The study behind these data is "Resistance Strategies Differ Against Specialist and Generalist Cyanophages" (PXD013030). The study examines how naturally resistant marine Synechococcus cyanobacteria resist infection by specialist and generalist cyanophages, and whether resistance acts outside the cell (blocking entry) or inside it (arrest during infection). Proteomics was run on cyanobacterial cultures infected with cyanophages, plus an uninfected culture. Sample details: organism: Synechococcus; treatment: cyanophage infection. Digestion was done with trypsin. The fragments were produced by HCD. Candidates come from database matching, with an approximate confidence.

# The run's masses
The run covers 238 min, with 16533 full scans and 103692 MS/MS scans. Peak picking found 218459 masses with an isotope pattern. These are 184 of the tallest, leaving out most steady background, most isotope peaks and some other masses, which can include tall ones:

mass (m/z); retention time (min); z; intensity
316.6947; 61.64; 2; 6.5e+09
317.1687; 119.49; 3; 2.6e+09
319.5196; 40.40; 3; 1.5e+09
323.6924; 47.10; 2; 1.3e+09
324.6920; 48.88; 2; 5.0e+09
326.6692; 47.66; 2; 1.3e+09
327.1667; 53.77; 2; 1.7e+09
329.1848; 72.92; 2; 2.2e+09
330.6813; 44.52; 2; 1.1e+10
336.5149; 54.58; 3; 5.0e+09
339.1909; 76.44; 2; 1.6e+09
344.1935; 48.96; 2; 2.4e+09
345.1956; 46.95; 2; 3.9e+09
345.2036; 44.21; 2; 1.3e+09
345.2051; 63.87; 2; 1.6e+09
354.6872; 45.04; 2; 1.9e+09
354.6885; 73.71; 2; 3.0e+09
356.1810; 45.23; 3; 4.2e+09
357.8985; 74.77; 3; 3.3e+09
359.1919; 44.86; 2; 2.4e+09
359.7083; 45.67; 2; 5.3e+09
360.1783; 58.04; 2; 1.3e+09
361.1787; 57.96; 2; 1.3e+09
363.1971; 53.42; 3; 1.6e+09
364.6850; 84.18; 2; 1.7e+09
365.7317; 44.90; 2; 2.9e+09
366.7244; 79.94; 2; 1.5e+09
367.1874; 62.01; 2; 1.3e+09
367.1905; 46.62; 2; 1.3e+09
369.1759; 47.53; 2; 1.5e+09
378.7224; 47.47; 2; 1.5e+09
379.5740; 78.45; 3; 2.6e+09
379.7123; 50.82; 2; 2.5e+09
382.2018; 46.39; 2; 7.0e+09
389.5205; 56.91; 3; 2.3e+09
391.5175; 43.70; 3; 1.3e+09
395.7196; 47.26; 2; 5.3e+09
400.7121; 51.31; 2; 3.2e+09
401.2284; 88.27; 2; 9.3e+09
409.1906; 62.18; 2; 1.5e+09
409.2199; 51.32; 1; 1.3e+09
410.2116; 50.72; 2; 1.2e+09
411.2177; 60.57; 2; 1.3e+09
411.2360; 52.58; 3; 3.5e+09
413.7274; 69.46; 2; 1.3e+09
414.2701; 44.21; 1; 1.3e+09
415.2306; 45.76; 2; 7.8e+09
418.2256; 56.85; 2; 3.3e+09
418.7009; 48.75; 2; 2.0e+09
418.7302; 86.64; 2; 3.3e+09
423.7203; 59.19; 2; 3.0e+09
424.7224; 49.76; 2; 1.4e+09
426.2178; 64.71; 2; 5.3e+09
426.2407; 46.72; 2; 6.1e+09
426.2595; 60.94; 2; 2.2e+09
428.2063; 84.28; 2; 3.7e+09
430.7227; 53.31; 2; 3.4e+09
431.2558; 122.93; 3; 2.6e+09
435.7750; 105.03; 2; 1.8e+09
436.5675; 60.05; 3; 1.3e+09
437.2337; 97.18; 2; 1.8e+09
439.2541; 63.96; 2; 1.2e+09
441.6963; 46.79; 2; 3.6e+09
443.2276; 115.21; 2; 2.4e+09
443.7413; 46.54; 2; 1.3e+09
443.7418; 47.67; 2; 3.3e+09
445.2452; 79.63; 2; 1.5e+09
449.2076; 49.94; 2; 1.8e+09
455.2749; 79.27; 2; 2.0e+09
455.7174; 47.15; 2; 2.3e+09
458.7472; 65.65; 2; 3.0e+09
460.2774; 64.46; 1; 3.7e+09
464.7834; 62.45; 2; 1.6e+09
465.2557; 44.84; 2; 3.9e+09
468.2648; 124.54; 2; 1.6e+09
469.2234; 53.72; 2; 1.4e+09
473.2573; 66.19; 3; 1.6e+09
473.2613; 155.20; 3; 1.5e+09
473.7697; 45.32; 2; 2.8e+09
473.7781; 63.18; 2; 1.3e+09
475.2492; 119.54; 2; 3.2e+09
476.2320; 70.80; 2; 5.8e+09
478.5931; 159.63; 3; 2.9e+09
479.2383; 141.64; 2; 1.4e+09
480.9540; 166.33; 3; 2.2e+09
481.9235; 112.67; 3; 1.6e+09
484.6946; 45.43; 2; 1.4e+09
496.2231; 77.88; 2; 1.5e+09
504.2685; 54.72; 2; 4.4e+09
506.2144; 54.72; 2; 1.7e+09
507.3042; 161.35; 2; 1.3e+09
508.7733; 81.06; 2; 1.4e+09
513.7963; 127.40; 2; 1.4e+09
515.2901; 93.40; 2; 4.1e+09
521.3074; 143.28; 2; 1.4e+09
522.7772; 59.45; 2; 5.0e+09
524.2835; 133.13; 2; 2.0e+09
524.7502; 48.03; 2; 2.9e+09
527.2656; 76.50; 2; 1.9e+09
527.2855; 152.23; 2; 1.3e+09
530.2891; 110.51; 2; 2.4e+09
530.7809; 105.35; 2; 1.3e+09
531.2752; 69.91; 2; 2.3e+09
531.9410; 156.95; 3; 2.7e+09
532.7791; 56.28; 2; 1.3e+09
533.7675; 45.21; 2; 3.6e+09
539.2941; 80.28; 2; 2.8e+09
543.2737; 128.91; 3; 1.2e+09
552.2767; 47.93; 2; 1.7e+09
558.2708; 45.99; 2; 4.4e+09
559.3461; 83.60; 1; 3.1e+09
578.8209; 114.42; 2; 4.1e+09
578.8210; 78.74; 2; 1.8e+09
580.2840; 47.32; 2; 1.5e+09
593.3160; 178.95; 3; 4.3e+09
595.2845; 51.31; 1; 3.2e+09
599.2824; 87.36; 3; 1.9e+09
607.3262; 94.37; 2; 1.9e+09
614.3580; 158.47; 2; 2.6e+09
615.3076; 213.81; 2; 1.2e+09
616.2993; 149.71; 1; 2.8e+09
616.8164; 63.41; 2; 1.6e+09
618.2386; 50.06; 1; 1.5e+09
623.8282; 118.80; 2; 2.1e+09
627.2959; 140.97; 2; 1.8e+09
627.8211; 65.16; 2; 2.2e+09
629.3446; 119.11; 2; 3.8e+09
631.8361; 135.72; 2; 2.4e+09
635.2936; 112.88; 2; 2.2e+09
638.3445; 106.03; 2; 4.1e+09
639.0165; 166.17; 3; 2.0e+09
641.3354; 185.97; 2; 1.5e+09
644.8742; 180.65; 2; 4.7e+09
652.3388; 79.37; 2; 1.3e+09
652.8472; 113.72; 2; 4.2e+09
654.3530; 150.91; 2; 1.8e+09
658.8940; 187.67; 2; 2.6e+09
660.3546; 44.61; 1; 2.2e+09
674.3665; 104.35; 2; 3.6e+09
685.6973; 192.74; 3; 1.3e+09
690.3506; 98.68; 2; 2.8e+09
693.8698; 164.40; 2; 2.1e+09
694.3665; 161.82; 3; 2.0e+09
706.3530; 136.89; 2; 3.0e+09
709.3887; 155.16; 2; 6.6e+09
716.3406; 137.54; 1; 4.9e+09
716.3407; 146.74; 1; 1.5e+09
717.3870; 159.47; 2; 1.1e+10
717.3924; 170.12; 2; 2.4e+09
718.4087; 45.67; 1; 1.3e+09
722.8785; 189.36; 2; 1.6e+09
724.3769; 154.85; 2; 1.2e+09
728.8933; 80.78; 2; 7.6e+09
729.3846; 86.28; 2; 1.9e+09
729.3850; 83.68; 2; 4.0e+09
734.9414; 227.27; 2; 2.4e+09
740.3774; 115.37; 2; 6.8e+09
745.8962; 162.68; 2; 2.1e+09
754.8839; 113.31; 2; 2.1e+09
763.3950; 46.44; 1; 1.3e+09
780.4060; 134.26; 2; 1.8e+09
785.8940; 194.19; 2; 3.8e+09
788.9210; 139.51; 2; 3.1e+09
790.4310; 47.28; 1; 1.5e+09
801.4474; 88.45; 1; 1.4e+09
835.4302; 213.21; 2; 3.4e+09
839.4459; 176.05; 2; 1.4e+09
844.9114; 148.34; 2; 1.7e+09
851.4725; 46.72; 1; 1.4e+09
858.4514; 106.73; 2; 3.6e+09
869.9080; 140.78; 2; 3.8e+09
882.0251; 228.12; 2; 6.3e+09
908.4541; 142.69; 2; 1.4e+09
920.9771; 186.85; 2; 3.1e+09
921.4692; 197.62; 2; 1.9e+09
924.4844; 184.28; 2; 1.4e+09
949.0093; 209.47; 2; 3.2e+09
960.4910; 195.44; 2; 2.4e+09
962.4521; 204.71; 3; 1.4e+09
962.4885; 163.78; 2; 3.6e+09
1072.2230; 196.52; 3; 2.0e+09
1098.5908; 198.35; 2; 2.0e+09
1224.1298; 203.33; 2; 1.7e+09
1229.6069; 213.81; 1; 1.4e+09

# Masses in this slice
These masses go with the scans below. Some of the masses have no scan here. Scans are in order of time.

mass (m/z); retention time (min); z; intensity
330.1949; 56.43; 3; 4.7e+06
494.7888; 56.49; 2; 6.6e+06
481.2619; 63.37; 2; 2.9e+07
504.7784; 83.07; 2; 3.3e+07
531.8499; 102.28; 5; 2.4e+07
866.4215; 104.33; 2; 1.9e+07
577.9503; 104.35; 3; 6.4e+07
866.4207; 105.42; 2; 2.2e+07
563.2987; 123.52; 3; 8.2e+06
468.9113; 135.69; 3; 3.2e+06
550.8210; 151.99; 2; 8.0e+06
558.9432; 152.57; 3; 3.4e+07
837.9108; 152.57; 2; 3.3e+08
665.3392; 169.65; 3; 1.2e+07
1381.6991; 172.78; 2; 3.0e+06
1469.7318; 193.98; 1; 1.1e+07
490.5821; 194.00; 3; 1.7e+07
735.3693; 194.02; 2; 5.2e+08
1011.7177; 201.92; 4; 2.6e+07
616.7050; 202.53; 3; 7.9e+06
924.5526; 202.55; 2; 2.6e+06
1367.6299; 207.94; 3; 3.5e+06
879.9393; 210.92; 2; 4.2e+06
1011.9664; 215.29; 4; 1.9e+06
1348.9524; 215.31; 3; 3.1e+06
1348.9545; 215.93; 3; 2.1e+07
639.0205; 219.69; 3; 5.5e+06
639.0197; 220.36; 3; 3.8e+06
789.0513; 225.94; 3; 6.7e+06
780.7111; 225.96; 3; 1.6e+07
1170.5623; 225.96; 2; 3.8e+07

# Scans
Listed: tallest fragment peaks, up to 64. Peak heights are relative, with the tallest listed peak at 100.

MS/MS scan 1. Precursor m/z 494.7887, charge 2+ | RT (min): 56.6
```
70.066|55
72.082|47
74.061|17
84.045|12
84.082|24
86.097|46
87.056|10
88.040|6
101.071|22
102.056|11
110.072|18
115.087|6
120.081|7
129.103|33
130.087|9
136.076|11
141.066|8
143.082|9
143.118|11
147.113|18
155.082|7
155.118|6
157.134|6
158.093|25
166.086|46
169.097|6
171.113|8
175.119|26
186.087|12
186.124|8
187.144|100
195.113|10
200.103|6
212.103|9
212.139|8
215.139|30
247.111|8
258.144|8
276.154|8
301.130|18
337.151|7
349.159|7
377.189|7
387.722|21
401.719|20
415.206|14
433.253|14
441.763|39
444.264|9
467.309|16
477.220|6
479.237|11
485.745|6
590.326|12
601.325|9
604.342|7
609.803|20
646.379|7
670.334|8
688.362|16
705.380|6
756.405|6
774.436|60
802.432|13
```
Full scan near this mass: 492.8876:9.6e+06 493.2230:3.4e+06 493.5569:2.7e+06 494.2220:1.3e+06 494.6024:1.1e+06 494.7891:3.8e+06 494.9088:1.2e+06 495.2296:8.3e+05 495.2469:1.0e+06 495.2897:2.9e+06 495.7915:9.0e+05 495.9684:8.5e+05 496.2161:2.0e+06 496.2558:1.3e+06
Explained peaks:
a1: 74.061
imm. E-H2O: 84.045
imm. K-NH3: 84.082
imm. L/I: 86.097
imm. E: 102.056
y1-H2O: 129.103
y1-NH3: 130.087
y1: 147.113
a2: 187.144
b2: 215.139
y2-H2O: 258.144
y2: 276.154
y7^2: 387.722
y8^2: 444.264
y5: 646.379
y7: 774.436
Rank 1: TLGALKEEK (99%)

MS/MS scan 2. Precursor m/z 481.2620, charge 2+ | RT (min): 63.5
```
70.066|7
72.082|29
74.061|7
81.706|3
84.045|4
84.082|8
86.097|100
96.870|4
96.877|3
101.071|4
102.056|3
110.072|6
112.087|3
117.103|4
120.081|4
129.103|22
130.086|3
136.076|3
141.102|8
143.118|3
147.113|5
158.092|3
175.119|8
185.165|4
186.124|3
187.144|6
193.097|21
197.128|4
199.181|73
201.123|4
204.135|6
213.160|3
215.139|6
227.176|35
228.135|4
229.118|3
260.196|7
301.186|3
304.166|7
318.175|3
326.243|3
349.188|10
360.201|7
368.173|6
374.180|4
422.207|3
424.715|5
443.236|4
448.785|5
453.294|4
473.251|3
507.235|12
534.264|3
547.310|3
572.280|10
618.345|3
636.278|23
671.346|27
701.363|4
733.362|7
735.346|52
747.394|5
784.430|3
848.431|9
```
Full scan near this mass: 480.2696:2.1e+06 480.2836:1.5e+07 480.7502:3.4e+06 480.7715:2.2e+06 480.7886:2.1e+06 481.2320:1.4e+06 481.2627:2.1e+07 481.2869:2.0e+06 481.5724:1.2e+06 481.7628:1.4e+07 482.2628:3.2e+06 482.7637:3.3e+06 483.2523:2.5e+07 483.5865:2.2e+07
Explained peaks:
imm. V: 72.082
imm. E-H2O: 84.045
imm. L/I: 86.097
imm. E: 102.056
imm. R-NH3: 112.087
y1-NH3: 158.092
y1: 175.119
int(IV-CO): 185.165
a2: 199.181
int(VE-CO): 201.123
int(IV): 213.160
b2: 227.176
int(VE): 229.118
b3: 326.243
y4: 360.201
y7^2: 368.173
y8^2: 424.715
y5-CH4SO: 443.236
y5: 507.235
y6-CH4SO: 572.280
y6: 636.278
y7-CH4SO: 671.346
y7: 735.346
y8-CH4SO: 784.430
y8: 848.431
Rank 1: IIVEM[Oxidation]GGAR (99%)

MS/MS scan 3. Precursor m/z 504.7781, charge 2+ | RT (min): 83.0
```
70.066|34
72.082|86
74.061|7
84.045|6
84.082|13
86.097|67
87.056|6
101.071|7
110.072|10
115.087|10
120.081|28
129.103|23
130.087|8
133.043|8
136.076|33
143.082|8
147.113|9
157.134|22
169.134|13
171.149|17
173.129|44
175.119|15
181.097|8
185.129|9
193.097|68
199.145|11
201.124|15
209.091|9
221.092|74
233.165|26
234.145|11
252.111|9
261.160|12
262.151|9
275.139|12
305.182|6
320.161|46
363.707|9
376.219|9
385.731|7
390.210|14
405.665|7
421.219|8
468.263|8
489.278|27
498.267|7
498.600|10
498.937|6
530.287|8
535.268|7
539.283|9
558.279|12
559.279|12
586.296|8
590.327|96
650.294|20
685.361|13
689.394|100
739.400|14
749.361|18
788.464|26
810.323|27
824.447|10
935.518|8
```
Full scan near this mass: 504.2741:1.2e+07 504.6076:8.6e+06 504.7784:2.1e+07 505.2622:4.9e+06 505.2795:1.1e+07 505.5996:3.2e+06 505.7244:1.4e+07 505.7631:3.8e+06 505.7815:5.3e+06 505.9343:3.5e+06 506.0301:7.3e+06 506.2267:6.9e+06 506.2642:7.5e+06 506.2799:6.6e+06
Explained peaks:
imm. V: 72.082
imm. T: 74.061
imm. Q-NH3: 84.045
imm. Q: 101.071
imm. Y: 136.076
int(VV-CO): 171.149
int(VT-CO): 173.129
y1: 175.119
a2: 193.097
int(VV): 199.145
int(VT): 201.124
b2: 221.092
y2: 262.151
b3: 320.161
y7-H2O^2: 385.731
y3: 390.210
y4: 489.278
y5: 590.327
y6: 689.394
y7: 788.464
Rank 1: GYVVTVQSR (99%)

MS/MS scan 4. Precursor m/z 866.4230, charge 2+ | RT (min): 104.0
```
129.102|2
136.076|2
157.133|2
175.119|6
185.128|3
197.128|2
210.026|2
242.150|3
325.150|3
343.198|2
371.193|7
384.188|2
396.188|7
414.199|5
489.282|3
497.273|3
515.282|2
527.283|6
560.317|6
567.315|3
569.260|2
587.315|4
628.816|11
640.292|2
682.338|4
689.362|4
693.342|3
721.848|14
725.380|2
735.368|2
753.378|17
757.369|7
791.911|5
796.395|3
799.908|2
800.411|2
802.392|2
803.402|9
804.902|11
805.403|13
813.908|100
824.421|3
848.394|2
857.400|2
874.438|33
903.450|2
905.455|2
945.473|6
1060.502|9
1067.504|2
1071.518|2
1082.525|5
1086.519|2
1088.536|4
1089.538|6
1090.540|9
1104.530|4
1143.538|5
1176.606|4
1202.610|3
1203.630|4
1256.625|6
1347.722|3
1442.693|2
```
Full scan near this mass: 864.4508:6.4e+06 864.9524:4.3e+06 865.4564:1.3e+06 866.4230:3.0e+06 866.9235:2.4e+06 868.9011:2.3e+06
Explained peaks: none
Rank 1: no peptide assigned

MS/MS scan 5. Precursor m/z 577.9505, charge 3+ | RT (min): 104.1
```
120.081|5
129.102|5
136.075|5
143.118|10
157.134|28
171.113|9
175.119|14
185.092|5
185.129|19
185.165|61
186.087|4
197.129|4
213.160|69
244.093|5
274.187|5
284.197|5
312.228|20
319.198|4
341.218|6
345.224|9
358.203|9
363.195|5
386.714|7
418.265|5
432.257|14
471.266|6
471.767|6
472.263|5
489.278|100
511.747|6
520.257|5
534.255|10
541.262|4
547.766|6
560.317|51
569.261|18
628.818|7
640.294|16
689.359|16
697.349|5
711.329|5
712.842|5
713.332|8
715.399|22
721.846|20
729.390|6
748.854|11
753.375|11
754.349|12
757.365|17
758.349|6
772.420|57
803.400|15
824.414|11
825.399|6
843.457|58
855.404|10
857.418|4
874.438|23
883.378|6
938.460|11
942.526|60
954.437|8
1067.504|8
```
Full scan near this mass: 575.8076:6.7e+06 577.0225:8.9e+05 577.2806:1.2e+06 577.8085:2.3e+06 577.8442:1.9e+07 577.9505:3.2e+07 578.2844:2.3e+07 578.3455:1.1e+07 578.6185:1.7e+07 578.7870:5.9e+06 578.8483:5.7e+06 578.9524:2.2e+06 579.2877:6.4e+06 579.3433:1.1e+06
Explained peaks:
a1: 143.118
b1: 171.113
y1: 175.119
y2: 274.187
y3: 345.224
y4: 432.257
y5-H2O: 471.266
y5: 489.278
y6: 560.317
y7: 689.359
y8: 803.400
y9-NH3: 857.418
y9: 874.438
Rank 1: [Carbamidomethyl]-LAGELMDAANEAGSAVR (25%) or LAGELM[Carbamidomethyl]DAANEAGSAVR (20%) or LAGELMD[Carbamidomethyl]AANEAGSAVR (10%) or LAGE[Carbamidomethyl]LMDAANEAGSAVR (10%)

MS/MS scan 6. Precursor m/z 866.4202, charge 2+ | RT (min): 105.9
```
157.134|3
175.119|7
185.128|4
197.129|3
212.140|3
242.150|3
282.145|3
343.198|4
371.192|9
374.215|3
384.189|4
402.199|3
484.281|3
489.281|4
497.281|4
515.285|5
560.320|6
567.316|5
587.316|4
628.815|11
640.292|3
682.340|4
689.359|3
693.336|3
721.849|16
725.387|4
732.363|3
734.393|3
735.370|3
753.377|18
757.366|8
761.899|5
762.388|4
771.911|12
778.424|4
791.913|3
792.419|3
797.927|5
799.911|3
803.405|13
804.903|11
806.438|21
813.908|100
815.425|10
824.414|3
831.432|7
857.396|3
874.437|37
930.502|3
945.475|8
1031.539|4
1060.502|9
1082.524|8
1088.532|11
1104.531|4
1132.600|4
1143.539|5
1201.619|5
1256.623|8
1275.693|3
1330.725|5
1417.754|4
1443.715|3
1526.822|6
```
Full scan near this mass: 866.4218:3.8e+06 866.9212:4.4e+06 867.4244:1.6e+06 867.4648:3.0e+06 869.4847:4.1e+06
Explained peaks:
a2: 157.134
y1: 175.119
b2: 185.128
b3: 242.150
a4: 343.198
b4: 371.192
b5: 484.281
y5: 489.281
y6: 560.320
y7: 689.359
y8: 803.405
y9: 874.437
y10: 945.475
y11: 1060.502
Rank 1: LAGELM[Carbamidomethyl]DAANEAGSAVR (75%)

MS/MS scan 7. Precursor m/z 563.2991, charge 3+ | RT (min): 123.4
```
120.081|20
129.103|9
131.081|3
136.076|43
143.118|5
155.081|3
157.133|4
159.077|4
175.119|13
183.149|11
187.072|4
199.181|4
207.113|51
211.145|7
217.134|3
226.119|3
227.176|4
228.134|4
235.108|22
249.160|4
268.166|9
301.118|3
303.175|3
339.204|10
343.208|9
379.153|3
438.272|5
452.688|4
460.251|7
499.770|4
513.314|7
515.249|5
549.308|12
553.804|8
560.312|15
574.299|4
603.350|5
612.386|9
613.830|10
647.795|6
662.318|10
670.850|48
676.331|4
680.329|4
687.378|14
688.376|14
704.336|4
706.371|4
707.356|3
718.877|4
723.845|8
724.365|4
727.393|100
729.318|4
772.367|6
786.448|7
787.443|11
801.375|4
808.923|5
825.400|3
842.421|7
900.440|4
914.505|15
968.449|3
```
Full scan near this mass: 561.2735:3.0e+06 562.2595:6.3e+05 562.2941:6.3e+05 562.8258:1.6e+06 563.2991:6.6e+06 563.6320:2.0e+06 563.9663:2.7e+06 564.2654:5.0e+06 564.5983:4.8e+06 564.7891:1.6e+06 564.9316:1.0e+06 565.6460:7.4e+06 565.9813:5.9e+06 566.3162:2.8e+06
Explained peaks:
imm. Y: 136.076
y1: 175.119
int(LP-CO): 183.149
a2: 207.113
int(LP): 211.145
int(LN): 228.134
b2: 235.108
int(GLP): 268.166
int(GLPA): 339.204
y3: 343.208
y9^2: 499.770
y5: 513.314
y10^2: 549.308
y6: 612.386
y11^2: 613.830
y12^2: 670.850
y13-NH3^2: 718.877
y13^2: 727.393
y14^2: 808.923
Rank 1: AYLNEVRN[Deamidated]DVGLPAR (95%)

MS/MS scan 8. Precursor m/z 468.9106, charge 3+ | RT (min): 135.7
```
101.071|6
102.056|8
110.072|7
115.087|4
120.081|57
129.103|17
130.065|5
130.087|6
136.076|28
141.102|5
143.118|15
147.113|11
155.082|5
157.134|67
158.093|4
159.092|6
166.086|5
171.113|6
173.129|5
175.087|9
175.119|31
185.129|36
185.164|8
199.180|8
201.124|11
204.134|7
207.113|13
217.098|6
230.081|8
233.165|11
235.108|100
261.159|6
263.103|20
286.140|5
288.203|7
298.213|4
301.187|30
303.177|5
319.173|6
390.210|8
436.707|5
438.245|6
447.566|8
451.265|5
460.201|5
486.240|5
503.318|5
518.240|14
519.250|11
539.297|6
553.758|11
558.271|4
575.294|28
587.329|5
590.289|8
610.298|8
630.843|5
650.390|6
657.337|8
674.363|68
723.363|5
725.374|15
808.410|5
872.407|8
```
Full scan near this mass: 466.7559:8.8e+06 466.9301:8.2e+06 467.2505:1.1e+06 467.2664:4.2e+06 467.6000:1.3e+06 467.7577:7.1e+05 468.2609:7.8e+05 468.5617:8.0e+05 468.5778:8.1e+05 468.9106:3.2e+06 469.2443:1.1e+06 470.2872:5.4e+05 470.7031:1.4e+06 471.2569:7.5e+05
Explained peaks:
imm. H: 110.072
y1-H2O: 129.103
y1-NH3: 130.087
imm. Y: 136.076
y1: 147.113
a2: 157.134
imm. W: 159.092
b2: 185.129
y2: 204.134
b3: 298.213
y3: 301.187
y7^2: 436.707
y4: 438.245
y8-CH4SO^2: 486.240
y8^2: 518.240
y5: 539.297
y9^2: 553.758
y10^2: 610.298
y6: 725.374
y7-CH4SO: 808.410
y7: 872.407
Rank 1: ALLAYM[Oxidation]WTHPGK with an M+1 precursor (98%)

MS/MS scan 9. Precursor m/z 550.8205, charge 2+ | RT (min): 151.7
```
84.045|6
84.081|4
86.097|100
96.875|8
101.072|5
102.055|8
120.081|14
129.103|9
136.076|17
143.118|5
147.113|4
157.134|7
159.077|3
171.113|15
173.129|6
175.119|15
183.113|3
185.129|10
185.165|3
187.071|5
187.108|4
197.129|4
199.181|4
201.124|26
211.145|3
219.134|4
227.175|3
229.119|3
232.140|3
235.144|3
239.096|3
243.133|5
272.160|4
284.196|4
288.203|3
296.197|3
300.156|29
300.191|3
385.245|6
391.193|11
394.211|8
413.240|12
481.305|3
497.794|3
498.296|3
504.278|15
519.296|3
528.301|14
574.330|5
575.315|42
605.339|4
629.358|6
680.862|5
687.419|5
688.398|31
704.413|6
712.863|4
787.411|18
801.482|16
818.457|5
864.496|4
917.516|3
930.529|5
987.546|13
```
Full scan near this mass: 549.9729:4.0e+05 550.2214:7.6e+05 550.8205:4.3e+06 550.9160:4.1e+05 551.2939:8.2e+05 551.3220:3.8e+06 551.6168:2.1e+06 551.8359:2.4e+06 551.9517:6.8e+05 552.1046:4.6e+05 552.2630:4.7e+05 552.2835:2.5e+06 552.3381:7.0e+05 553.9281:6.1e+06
Explained peaks: none
Rank 1: unidentified

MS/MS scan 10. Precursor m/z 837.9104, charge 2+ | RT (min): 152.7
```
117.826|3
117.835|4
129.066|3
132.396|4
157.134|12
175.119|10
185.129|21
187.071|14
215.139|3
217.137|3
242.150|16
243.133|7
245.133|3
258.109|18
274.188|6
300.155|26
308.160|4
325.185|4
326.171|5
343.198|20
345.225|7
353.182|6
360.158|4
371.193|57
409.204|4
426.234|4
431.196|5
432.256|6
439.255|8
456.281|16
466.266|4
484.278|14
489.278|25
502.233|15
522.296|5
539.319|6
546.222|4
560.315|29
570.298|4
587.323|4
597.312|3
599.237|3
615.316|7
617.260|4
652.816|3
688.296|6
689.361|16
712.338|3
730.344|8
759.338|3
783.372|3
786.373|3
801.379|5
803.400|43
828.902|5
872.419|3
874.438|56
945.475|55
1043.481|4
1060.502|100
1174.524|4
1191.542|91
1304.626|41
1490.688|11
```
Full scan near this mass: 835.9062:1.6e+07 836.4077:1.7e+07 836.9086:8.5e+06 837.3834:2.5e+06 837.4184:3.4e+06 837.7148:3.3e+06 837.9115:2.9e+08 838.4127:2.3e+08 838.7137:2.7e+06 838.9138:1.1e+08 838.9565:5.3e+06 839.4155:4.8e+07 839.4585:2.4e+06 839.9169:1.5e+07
Explained peaks:
int(AG): 129.066
a2: 157.134
y1: 175.119
b2: 185.129
int(GE): 187.071
int(EL-CO): 215.139
int(LM-CO): 217.137
b3: 242.150
int(EL): 243.133
int(LM): 245.133
int(AGE): 258.109
y2: 274.188
int(GEL): 300.155
a4: 343.198
y3: 345.225
b4-H2O: 353.182
int(LMD): 360.158
b4: 371.193
int(GELM): 431.196
y4: 432.256
a5: 456.281
b5-H2O: 466.266
b5: 484.278
y5: 489.278
y6: 560.315
a6: 587.323
b6-H2O: 597.312
b6: 615.316
y13^2: 652.816
y7: 689.361
b7-H2O: 712.338
b7: 730.344
b8-H2O: 783.372
y8-NH3: 786.373
b8: 801.379
y8: 803.400
precursor-H2O^2: 828.902
b9: 872.419
y9: 874.438
y10: 945.475
y11-NH3: 1043.481
y11: 1060.502
y12-NH3: 1174.524
y12: 1191.542
y13: 1304.626
y15: 1490.688
Rank 1: LAGELMDAANEAGSAVR (99%)

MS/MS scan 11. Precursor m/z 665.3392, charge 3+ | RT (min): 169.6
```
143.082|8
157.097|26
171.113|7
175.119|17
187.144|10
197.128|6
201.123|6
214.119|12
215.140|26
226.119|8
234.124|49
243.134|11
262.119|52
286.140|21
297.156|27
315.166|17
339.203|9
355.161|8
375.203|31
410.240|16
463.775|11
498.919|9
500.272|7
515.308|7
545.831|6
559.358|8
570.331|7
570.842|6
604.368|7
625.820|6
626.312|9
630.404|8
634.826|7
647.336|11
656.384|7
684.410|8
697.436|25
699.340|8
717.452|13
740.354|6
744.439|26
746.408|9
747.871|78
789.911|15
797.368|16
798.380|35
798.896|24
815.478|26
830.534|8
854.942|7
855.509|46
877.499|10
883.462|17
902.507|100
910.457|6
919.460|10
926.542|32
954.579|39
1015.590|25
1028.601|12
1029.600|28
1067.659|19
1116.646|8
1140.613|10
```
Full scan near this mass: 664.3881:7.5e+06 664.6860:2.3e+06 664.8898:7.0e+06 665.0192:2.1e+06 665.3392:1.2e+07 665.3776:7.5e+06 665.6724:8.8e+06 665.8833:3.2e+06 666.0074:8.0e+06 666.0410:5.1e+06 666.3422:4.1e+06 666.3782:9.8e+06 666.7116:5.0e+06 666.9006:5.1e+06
Explained peaks:
b2: 157.097
y1: 175.119
b3: 286.140
y5-H2O^2: 315.166
int(PEQ): 355.161
b5: 500.272
y10-H2O^2: 625.820
y10-NH3^2: 626.312
y10^2: 634.826
y5: 647.336
y11^2: 699.340
y6: 746.408
y12^2: 747.871
y14^2: 854.942
y7: 883.462
b16^2: 910.457
y15^2: 919.460
Rank 1: GVELTPEQWAHVTELER (99%)

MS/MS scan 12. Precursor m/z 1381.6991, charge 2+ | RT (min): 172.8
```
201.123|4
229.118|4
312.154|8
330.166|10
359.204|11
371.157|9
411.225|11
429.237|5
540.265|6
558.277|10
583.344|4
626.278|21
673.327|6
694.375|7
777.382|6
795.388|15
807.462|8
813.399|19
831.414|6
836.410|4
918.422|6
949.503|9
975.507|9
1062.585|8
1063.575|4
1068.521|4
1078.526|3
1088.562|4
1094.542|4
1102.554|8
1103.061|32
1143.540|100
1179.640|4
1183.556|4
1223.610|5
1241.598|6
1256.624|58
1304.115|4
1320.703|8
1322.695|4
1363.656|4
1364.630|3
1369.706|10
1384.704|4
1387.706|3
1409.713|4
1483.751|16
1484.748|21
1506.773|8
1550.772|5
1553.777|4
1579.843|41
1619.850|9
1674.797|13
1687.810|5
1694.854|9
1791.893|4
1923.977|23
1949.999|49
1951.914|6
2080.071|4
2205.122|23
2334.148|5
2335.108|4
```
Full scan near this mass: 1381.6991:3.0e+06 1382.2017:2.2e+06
Explained peaks:
a2: 201.123
b2: 229.118
b3-H2O: 312.154
b3: 330.166
y3: 359.204
int(PSAD): 371.157
b4-H2O: 411.225
b4: 429.237
b5-H2O: 540.265
b5: 558.277
y6: 673.327
b8-H2O: 795.388
b8: 813.399
y9: 918.422
y19^2: 975.507
b11: 1068.521
y22-NH3^2: 1094.542
y22^2: 1103.061
y11: 1143.540
b12: 1183.556
y12: 1256.624
y13: 1369.706
b15: 1506.773
y15: 1579.843
b16: 1619.850
y19: 1949.999
y22: 2205.122
y23: 2334.148
Rank 1: DLTVEPSAPSADPLILPQSGTGQEPSR (99%)

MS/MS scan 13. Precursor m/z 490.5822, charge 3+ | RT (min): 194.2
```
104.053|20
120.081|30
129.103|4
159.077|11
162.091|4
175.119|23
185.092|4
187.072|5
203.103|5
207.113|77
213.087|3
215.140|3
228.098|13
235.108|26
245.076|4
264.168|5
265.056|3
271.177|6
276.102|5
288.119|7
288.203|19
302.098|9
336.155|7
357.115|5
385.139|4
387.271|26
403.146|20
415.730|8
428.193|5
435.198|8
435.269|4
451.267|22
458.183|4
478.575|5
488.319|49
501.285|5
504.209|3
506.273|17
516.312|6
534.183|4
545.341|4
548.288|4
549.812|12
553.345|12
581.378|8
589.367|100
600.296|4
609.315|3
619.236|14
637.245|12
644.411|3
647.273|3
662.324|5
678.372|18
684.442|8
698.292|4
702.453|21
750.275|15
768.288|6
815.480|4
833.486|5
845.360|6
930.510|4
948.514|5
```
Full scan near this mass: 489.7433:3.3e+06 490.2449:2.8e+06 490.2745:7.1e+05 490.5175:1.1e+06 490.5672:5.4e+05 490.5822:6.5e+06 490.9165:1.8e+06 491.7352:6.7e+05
Explained peaks:
imm. M: 104.053
imm. F: 120.081
int(TG): 159.077
y1: 175.119
int(TT-H2O): 185.092
int(GE): 187.072
int(TT): 203.103
a2: 207.113
int(LT): 215.140
b2: 235.108
int(ED): 245.076
y2-NH3: 271.177
int(TGE): 288.119
y2: 288.203
int(GED): 302.098
b3: 336.155
y3: 387.271
int(TGED): 403.146
y4: 488.319
b5-H2O: 504.209
y5: 589.367
y11-H2O^2: 609.315
b6-H2O: 619.236
b6: 637.245
y6-H2O: 684.442
y6: 702.453
b7-H2O: 750.275
b7: 768.288
y7-H2O: 815.480
y7: 833.486
y8-H2O: 930.510
y8: 948.514
Rank 1: SFTGEDMLTTVLR (99%)

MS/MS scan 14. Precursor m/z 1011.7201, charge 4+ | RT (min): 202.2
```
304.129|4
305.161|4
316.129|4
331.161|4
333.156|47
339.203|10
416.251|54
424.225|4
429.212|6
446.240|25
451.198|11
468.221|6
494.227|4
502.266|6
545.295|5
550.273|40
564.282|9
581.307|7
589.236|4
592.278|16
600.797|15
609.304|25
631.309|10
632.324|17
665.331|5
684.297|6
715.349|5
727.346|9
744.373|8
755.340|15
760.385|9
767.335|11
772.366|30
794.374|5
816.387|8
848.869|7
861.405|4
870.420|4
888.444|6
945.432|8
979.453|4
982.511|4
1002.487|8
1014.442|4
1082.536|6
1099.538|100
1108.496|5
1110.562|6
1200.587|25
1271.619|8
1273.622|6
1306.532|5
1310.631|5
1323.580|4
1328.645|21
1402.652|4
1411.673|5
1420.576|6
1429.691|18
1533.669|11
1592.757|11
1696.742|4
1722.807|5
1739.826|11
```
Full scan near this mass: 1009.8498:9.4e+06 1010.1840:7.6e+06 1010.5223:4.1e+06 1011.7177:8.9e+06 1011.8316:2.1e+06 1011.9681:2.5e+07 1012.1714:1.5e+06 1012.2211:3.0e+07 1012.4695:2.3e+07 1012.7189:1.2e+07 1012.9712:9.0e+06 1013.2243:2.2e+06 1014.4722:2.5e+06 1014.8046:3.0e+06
Explained peaks:
a3: 305.161
b3-NH3: 316.129
int(TGAT): 331.161
b3: 333.156
int(PIQ): 339.203
y4: 416.251
int(FLY): 424.225
b4-NH3: 429.212
b4: 446.240
int(PNQQ): 468.221
int(YPIQ): 502.266
y5: 545.295
y10^2: 550.273
a5: 581.307
b5-NH3: 592.278
y11^2: 600.797
b5: 609.304
int(PIQYE): 631.309
y6: 632.324
int(PNQQSE): 684.297
y14^2: 715.349
a6: 744.373
b6-NH3: 755.340
y7: 760.385
b6: 772.366
y16-H2O^2: 861.405
y16^2: 870.420
y8: 888.444
b8: 982.511
y9: 1002.487
y10: 1099.538
b9: 1110.562
y11: 1200.587
y12: 1271.619
b10: 1273.622
y13-H2O: 1310.631
y13: 1328.645
y14-H2O: 1411.673
y14: 1429.691
y15: 1592.757
y16-NH3: 1722.807
y16: 1739.826
Rank 1: NAFLYYPIQYEGQEC[Carbamidomethyl]SNNIFYTGATPNQQSEPATK (99%)

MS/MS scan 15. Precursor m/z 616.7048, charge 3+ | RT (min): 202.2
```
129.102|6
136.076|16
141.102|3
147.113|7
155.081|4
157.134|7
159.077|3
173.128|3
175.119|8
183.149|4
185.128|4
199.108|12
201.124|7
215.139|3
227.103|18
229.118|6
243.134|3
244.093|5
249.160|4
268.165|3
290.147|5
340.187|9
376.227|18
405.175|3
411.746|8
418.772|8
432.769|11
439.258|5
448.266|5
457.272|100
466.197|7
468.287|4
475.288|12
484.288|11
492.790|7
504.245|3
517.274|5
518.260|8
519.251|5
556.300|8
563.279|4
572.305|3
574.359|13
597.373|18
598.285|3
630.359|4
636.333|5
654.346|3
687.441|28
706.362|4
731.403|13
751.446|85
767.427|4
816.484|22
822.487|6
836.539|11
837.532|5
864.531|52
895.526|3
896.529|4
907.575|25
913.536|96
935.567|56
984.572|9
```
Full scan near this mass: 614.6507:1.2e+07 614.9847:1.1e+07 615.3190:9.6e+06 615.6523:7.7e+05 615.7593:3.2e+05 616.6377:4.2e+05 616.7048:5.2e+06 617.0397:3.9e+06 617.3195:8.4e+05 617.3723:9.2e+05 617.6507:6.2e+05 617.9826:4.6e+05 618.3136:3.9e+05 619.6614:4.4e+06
Explained peaks:
y1-H2O: 129.102
y1: 147.113
int(PG): 155.081
int(LA-CO): 157.134
int(LA): 185.128
int(PE-CO): 199.108
int(DL-CO): 201.124
int(TL): 215.139
int(PE): 227.103
int(DL): 229.118
int(EL): 243.134
int(LPG): 268.165
int(PEL): 340.187
b7^2: 376.227
b8^2: 432.769
int(PELV): 439.258
y8-H2O^2: 448.266
y8^2: 457.272
b9^2: 468.287
y4: 475.288
b4: 484.288
y9^2: 492.790
y5: 574.359
b5: 597.373
int(PELVNT): 654.346
y6: 687.441
b7: 751.446
y7: 816.484
a8: 836.539
b8: 864.531
y8-H2O: 895.526
a9: 907.575
y8: 913.536
b9: 935.567
y9: 984.572
Rank 1: LRVDLPGLAPELVNTLK (99%)

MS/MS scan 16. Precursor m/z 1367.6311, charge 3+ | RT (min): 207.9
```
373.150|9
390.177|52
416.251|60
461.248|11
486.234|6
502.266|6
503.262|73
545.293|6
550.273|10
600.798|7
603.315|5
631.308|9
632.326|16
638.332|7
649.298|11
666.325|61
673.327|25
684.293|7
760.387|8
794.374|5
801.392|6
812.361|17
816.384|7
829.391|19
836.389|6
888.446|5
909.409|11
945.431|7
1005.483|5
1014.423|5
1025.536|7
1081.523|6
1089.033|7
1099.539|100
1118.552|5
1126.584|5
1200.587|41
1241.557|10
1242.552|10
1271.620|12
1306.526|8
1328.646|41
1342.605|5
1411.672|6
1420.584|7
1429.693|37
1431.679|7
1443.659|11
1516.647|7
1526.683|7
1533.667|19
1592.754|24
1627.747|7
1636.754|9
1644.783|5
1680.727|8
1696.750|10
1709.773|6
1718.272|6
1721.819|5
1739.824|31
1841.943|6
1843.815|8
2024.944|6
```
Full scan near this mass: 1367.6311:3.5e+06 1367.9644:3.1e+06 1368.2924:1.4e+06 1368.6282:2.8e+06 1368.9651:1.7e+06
Explained peaks:
b3-NH3: 373.150
b3: 390.177
y4: 416.251
b4-NH3: 486.234
int(YPIQ): 502.266
b4: 503.262
y5: 545.293
y10^2: 550.273
y11^2: 600.798
int(PIQYE): 631.308
y6: 632.326
a5: 638.332
b5-NH3: 649.298
b5: 666.325
int(PNQQSE): 684.293
y7: 760.387
a6: 801.392
b6-NH3: 812.361
b6: 829.391
y8: 888.446
b7-NH3: 909.409
y10-H2O: 1081.523
y10: 1099.539
y11: 1200.587
y12: 1271.620
y13: 1328.646
y14-H2O: 1411.672
y14: 1429.693
y15: 1592.754
b13-NH3: 1627.747
y29^2: 1636.754
b13: 1644.783
y30-NH3^2: 1709.773
y30^2: 1718.272
y16-H2O: 1721.819
y16: 1739.824
Rank 1: [Carbamidomethyl]-NAFLYYPIQYEGQEC[Carbamidomethyl]SNNIFYTGATPNQQSEPATK (40%)

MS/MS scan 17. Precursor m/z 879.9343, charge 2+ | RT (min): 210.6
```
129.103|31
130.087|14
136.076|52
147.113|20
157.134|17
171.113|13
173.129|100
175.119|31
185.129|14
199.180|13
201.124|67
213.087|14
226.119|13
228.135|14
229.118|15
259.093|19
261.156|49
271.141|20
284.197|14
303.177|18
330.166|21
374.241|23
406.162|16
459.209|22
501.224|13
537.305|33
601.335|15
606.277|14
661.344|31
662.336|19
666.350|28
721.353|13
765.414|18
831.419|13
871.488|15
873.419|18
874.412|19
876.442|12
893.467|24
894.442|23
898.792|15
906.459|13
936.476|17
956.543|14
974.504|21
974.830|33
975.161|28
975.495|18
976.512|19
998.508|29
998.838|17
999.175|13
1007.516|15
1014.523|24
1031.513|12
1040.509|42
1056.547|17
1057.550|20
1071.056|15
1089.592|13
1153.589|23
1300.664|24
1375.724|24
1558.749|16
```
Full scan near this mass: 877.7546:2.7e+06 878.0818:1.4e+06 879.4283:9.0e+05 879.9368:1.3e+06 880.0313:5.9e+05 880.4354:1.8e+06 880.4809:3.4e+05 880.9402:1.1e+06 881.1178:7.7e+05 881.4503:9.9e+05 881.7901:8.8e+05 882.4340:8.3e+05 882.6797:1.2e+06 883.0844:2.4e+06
Explained peaks:
y1-H2O: 129.103
y1-NH3: 130.087
imm. Y: 136.076
y1: 147.113
a2: 173.129
b2: 201.124
int(QV): 228.135
int(VE): 229.118
int(EE): 259.093
y2: 261.156
b3: 330.166
y3: 374.241
int(EEF): 406.162
b4: 459.209
y4: 537.305
b5: 606.277
y5: 666.350
y6: 765.414
y7-NH3: 876.442
y7: 893.467
y8-CH4SO: 976.512
y8: 1040.509
y9-CH4SO: 1089.592
y9: 1153.589
y10: 1300.664
y12: 1558.749
Rank 1: TVEEFIM[Oxidation]QVEYLNK (99%)

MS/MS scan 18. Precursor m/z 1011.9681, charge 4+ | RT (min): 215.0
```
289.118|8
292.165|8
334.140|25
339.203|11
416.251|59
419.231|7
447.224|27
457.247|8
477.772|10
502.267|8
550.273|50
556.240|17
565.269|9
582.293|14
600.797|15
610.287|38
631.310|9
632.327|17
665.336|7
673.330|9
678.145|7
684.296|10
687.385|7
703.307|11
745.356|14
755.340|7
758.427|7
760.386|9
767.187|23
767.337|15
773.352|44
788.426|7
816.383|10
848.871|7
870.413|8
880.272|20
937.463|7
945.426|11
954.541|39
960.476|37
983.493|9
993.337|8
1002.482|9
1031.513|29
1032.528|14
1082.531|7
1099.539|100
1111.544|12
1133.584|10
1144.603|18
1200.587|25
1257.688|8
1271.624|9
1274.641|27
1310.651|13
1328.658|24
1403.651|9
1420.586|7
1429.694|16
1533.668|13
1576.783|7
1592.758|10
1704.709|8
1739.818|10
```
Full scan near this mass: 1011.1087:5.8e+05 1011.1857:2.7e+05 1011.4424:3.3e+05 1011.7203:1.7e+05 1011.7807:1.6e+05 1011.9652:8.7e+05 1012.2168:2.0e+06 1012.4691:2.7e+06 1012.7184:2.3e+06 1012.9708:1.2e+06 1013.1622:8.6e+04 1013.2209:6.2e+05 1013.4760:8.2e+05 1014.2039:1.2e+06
Against scan 14, the neutral mass is about 0.99 Da heavier. The peaks in common include that scan's y10, y10^2, y11, y11^2, y12, y14, y15 and y16. Moved by the same mass: that scan's b3 to 334.140, b4 to 447.224, b5 to 610.287, b6 to 773.352, b8 to 983.493.
Explained peaks:
b3: 334.140
int(PIQ): 339.203
y4: 416.251
a4: 419.231
b4: 447.224
int(YPIQ): 502.267
y10^2: 550.273
a5: 582.293
y11^2: 600.797
b5: 610.287
int(PIQYE): 631.310
y6: 632.327
int(PNQQSE): 684.296
a6: 745.356
b6-H2O: 755.340
y7: 760.386
b6: 773.352
b8: 983.493
y9: 1002.482
y10: 1099.539
b9: 1111.544
y11: 1200.587
y12: 1271.624
b11: 1403.651
y14: 1429.694
y15: 1592.758
y16: 1739.818
Rank 1: N[Deamidated]AFLYYPIQYEGQEC[Carbamidomethyl]SNNIFYTGATPNQQSEPATK (95%)

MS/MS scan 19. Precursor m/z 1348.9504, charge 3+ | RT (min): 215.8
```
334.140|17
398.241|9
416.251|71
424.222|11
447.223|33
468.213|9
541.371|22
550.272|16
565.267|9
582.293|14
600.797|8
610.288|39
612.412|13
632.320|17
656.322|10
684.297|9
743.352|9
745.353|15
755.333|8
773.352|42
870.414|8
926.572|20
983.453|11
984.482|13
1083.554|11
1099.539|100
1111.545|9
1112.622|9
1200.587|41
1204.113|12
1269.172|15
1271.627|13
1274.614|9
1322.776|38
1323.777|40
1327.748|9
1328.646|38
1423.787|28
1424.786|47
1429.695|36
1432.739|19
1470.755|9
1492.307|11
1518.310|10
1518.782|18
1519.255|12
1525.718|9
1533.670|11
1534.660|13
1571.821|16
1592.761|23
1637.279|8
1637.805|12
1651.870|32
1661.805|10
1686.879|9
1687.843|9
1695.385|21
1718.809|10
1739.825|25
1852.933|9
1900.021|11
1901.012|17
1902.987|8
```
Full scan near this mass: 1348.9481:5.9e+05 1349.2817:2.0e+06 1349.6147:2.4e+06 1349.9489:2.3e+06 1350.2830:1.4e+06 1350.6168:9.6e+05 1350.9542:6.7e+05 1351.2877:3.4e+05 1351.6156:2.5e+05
The same neutral mass as scan 18, in a different charge state. The peaks in common include scan 18's y10, y10^2, y11, y11^2, y12, y14, y15 and y16.
Explained peaks:
b3: 334.140
y4-H2O: 398.241
y4: 416.251
int(FLY): 424.222
b4: 447.223
y10^2: 550.272
a5: 582.293
y11^2: 600.797
b5: 610.288
y6: 632.320
int(PNQQSE): 684.297
y7-NH3: 743.352
a6: 745.353
b6: 773.352
y9-H2O: 984.482
a9: 1083.554
y10: 1099.539
b9: 1111.545
y11: 1200.587
y12: 1271.627
b10: 1274.614
y13: 1328.646
y14: 1429.695
y15: 1592.761
y16: 1739.825
Rank 1: N[Deamidated]AFLYYPIQYEGQEC[Carbamidomethyl]SNNIFYTGATPNQQSEPATK (95%)

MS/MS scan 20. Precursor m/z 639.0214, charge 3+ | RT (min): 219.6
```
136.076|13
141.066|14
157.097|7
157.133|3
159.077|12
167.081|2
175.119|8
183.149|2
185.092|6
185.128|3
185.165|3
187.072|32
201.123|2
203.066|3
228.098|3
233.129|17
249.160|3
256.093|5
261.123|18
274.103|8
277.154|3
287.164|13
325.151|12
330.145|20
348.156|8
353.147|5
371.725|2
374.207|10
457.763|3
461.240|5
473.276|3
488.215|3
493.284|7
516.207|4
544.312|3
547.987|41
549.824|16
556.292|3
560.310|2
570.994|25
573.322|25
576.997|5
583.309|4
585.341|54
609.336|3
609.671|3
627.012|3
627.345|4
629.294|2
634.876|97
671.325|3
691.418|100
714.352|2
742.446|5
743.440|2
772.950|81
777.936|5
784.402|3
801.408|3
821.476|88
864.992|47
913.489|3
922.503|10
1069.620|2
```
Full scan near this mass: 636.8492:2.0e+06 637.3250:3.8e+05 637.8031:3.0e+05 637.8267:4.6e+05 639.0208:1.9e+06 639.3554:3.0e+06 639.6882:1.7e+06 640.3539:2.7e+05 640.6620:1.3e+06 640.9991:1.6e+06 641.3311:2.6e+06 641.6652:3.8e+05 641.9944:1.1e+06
Explained peaks:
imm. Y: 136.076
int(SP-CO): 157.097
int(AL-CO): 157.133
a2: 159.077
int(SP-H2O): 167.081
y1: 175.119
int(SP): 185.092
int(AL): 185.128
b2: 187.072
int(DS): 203.066
int(PY-CO): 233.129
int(YL-CO): 249.160
b3-H2O: 256.093
int(PY): 261.123
b3: 274.103
int(YL): 277.154
y5^2: 287.164
int(SPY-H2O): 330.145
int(SPY): 348.156
b4-H2O: 353.147
int(PYL): 374.207
y8^2: 457.763
int(SPYL): 461.240
int(PYLV): 473.276
y9^2: 493.284
b5-H2O: 516.207
int(PYLVA): 544.312
y15^3: 547.987
y10^2: 549.824
y5-NH3: 556.292
y5: 573.322
y16^3: 576.997
y11^2: 585.341
b6-H2O: 629.294
y12^2: 634.876
y6-NH3: 671.325
y13^2: 691.418
y14^2: 772.950
y7-NH3: 784.402
y15^2: 821.476
y16^2: 864.992
y17^2: 922.503
Rank 1: ADSPYLVALALIDQGGRR (99%)

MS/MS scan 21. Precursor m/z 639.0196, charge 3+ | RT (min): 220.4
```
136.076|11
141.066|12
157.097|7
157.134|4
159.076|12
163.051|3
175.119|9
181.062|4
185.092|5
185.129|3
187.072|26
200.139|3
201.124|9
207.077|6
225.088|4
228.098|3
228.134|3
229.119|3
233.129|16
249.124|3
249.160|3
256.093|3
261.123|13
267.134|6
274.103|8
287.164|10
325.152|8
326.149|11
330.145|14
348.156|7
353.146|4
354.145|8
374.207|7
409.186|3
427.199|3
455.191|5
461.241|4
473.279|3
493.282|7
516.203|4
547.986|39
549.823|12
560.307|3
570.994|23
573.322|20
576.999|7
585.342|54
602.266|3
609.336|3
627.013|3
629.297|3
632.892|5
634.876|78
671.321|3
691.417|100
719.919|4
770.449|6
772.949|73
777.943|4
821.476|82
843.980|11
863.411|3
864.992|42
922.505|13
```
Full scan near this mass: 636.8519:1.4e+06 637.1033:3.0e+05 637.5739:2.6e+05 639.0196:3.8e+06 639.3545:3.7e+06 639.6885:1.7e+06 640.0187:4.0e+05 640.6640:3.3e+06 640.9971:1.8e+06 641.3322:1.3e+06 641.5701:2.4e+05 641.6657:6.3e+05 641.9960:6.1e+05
Same precursor as scan 20. Shared peaks include scan 20's y12^2, y13^2, y14^2, y15^2, y15^3, y16^2, y16^3 and y17^2.
Explained peaks:
imm. Y: 136.076
int(SP-CO): 157.097
int(AL-CO): 157.134
a2: 159.076
y1: 175.119
int(SP): 185.092
int(AL): 185.129
b2: 187.072
int(ID-CO): 201.124
int(ID): 229.119
int(PY-CO): 233.129
b3-H2O: 256.093
int(PY): 261.123
b3: 274.103
y5^2: 287.164
int(SPY-H2O): 330.145
int(SPY): 348.156
b4-H2O: 353.146
int(PYL): 374.207
int(SPYL): 461.241
int(PYLV): 473.279
y9^2: 493.282
y15^3: 547.986
y10^2: 549.823
y5: 573.322
y16^3: 576.999
y11^2: 585.342
b6-H2O: 629.297
y12^2: 634.876
y6-NH3: 671.321
y13^2: 691.417
y14^2: 772.949
y15^2: 821.476
y16^2: 864.992
y17^2: 922.505
Rank 1: ADSPYLVALALIDQGGRR (99%)

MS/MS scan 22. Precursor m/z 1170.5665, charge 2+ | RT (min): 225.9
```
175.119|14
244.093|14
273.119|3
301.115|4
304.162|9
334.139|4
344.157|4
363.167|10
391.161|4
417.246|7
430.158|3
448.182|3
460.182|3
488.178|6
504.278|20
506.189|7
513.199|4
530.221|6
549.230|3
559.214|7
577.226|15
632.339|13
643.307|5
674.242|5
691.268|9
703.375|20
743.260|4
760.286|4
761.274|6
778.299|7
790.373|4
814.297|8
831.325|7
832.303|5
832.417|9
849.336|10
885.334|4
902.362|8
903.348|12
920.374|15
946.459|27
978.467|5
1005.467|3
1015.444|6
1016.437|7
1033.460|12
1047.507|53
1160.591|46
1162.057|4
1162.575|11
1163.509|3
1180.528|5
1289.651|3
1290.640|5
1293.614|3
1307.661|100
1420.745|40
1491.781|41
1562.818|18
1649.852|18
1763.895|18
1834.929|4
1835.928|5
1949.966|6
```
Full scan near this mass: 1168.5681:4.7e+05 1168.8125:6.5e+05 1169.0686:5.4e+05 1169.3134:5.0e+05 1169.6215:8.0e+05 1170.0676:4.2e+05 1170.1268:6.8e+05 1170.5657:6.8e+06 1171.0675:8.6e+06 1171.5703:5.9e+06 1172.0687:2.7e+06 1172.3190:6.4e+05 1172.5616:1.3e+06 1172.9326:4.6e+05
Explained peaks:
y1: 175.119
b3: 244.093
int(ANS): 273.119
int(N[Deamidated]AN): 301.115
y2: 304.162
int(FN[Deamidated]A): 334.139
int(ANSA): 344.157
a4: 363.167
b4: 391.161
y3: 417.246
int(FN[Deamidated]AN): 448.182
b5-H2O: 488.178
y4: 504.278
b5: 506.189
a6: 549.230
b6-H2O: 559.214
b6: 577.226
y5: 632.339
b7-NH3: 674.242
b7: 691.268
y6: 703.375
b8-H2O: 760.286
b8-NH3: 761.274
b8: 778.299
b9-H2O: 831.325
y7: 832.417
b9: 849.336
b10-H2O: 902.362
b10-NH3: 903.348
b10: 920.374
y8: 946.459
a11: 1005.467
b11-H2O: 1015.444
b11-NH3: 1016.437
b11: 1033.460
y9: 1047.507
y10: 1160.591
b12-NH3: 1163.509
b12: 1180.528
y11-H2O: 1289.651
y11-NH3: 1290.640
b13: 1293.614
y11: 1307.661
y12: 1420.745
y13: 1491.781
y14: 1562.818
y15: 1649.852
y16: 1763.895
y17: 1834.929
y17 M+1: 1835.928
y18: 1949.966
Rank 1: AGDFN[Deamidated]ANSAAIFLTNEAQSLER (99%)

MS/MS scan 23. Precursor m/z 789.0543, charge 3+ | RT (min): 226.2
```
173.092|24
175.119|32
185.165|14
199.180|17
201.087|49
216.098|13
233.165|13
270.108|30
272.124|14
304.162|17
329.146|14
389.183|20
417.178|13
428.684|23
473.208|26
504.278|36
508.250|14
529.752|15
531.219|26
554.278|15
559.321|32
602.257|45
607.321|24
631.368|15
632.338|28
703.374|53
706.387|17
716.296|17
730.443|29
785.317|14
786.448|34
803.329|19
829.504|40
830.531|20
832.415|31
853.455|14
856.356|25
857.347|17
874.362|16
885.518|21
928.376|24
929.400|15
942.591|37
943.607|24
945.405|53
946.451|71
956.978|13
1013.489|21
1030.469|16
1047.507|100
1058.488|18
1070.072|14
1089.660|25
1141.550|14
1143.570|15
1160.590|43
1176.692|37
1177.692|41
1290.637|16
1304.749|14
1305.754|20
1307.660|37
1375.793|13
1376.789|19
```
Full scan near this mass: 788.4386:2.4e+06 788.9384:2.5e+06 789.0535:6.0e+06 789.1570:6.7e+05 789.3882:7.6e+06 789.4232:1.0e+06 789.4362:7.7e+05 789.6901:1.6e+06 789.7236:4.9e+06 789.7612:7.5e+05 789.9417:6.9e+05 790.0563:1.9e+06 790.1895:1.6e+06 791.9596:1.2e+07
Relative to scan 22, this peptide measures about 25.02 Da heavier. The peaks in common include scan 22's y4, y5, y6, y7, y8, y9, y10 and y11. Moved by the same mass: that scan's b5 to 531.219, b6 to 602.257, b7 to 716.296, b8 to 803.329, b9 to 874.362.
Explained peaks:
int(EA-CO): 173.092
y1: 175.119
int(EA): 201.087
int(TN): 216.098
b3: 270.108
y2: 304.162
int(EAQ): 329.146
a4: 389.183
b4: 417.178
y4: 504.278
b5: 531.219
b6: 602.257
y5: 632.338
y6: 703.374
b7: 716.296
b8-H2O: 785.317
b8: 803.329
y7: 832.415
b9-H2O: 856.356
b9-NH3: 857.347
b9: 874.362
b10-NH3: 928.376
b10: 945.405
y8: 946.451
y9: 1047.507
b11: 1058.488
y10-NH3: 1143.570
y10: 1160.590
y11-NH3: 1290.637
y11: 1307.660
Rank 1: [Delta:H(2)C(2)]-AGDFNANSAAIFLTNEAQSLER (55%)

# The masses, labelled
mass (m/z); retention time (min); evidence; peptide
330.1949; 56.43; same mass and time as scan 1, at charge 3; TLGALKEEK
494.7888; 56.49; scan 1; TLGALKEEK
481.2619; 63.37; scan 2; IIVEM[Oxidation]GGAR
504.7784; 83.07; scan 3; GYVVTVQSR
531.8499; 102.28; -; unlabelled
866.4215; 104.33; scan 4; unlabelled
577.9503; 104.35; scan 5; [Carbamidomethyl]-LAGELMDAANEAGSAVR (only a guess)
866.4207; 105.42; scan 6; LAGELM[Carbamidomethyl]DAANEAGSAVR (uncertain)
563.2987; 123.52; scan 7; AYLNEVRN[Deamidated]DVGLPAR
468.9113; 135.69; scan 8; ALLAYM[Oxidation]WTHPGK with an M+1 precursor
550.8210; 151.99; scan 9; unlabelled
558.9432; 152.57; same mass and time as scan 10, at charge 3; LAGELMDAANEAGSAVR
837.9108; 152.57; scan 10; LAGELMDAANEAGSAVR
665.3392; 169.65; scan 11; GVELTPEQWAHVTELER
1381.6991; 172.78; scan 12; DLTVEPSAPSADPLILPQSGTGQEPSR
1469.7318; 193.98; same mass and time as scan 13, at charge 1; SFTGEDMLTTVLR
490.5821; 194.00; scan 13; SFTGEDMLTTVLR
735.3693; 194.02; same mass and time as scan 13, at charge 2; SFTGEDMLTTVLR
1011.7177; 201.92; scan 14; NAFLYYPIQYEGQEC[Carbamidomethyl]SNNIFYTGATPNQQSEPATK
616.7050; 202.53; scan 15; LRVDLPGLAPELVNTLK
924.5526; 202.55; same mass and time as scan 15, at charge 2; LRVDLPGLAPELVNTLK
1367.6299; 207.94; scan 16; [Carbamidomethyl]-NAFLYYPIQYEGQEC[Carbamidomethyl]SNNIFYTGATPNQQSEPATK (only a guess)
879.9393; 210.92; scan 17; TVEEFIM[Oxidation]QVEYLNK
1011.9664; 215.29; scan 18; N[Deamidated]AFLYYPIQYEGQEC[Carbamidomethyl]SNNIFYTGATPNQQSEPATK
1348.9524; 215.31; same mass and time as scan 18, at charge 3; N[Deamidated]AFLYYPIQYEGQEC[Carbamidomethyl]SNNIFYTGATPNQQSEPATK
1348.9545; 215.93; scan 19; N[Deamidated]AFLYYPIQYEGQEC[Carbamidomethyl]SNNIFYTGATPNQQSEPATK
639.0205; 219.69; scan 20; ADSPYLVALALIDQGGRR
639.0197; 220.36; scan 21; ADSPYLVALALIDQGGRR
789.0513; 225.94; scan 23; [Delta:H(2)C(2)]-AGDFNANSAAIFLTNEAQSLER (uncertain)
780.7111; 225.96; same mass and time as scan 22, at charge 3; AGDFN[Deamidated]ANSAAIFLTNEAQSLER
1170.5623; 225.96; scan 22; AGDFN[Deamidated]ANSAAIFLTNEAQSLER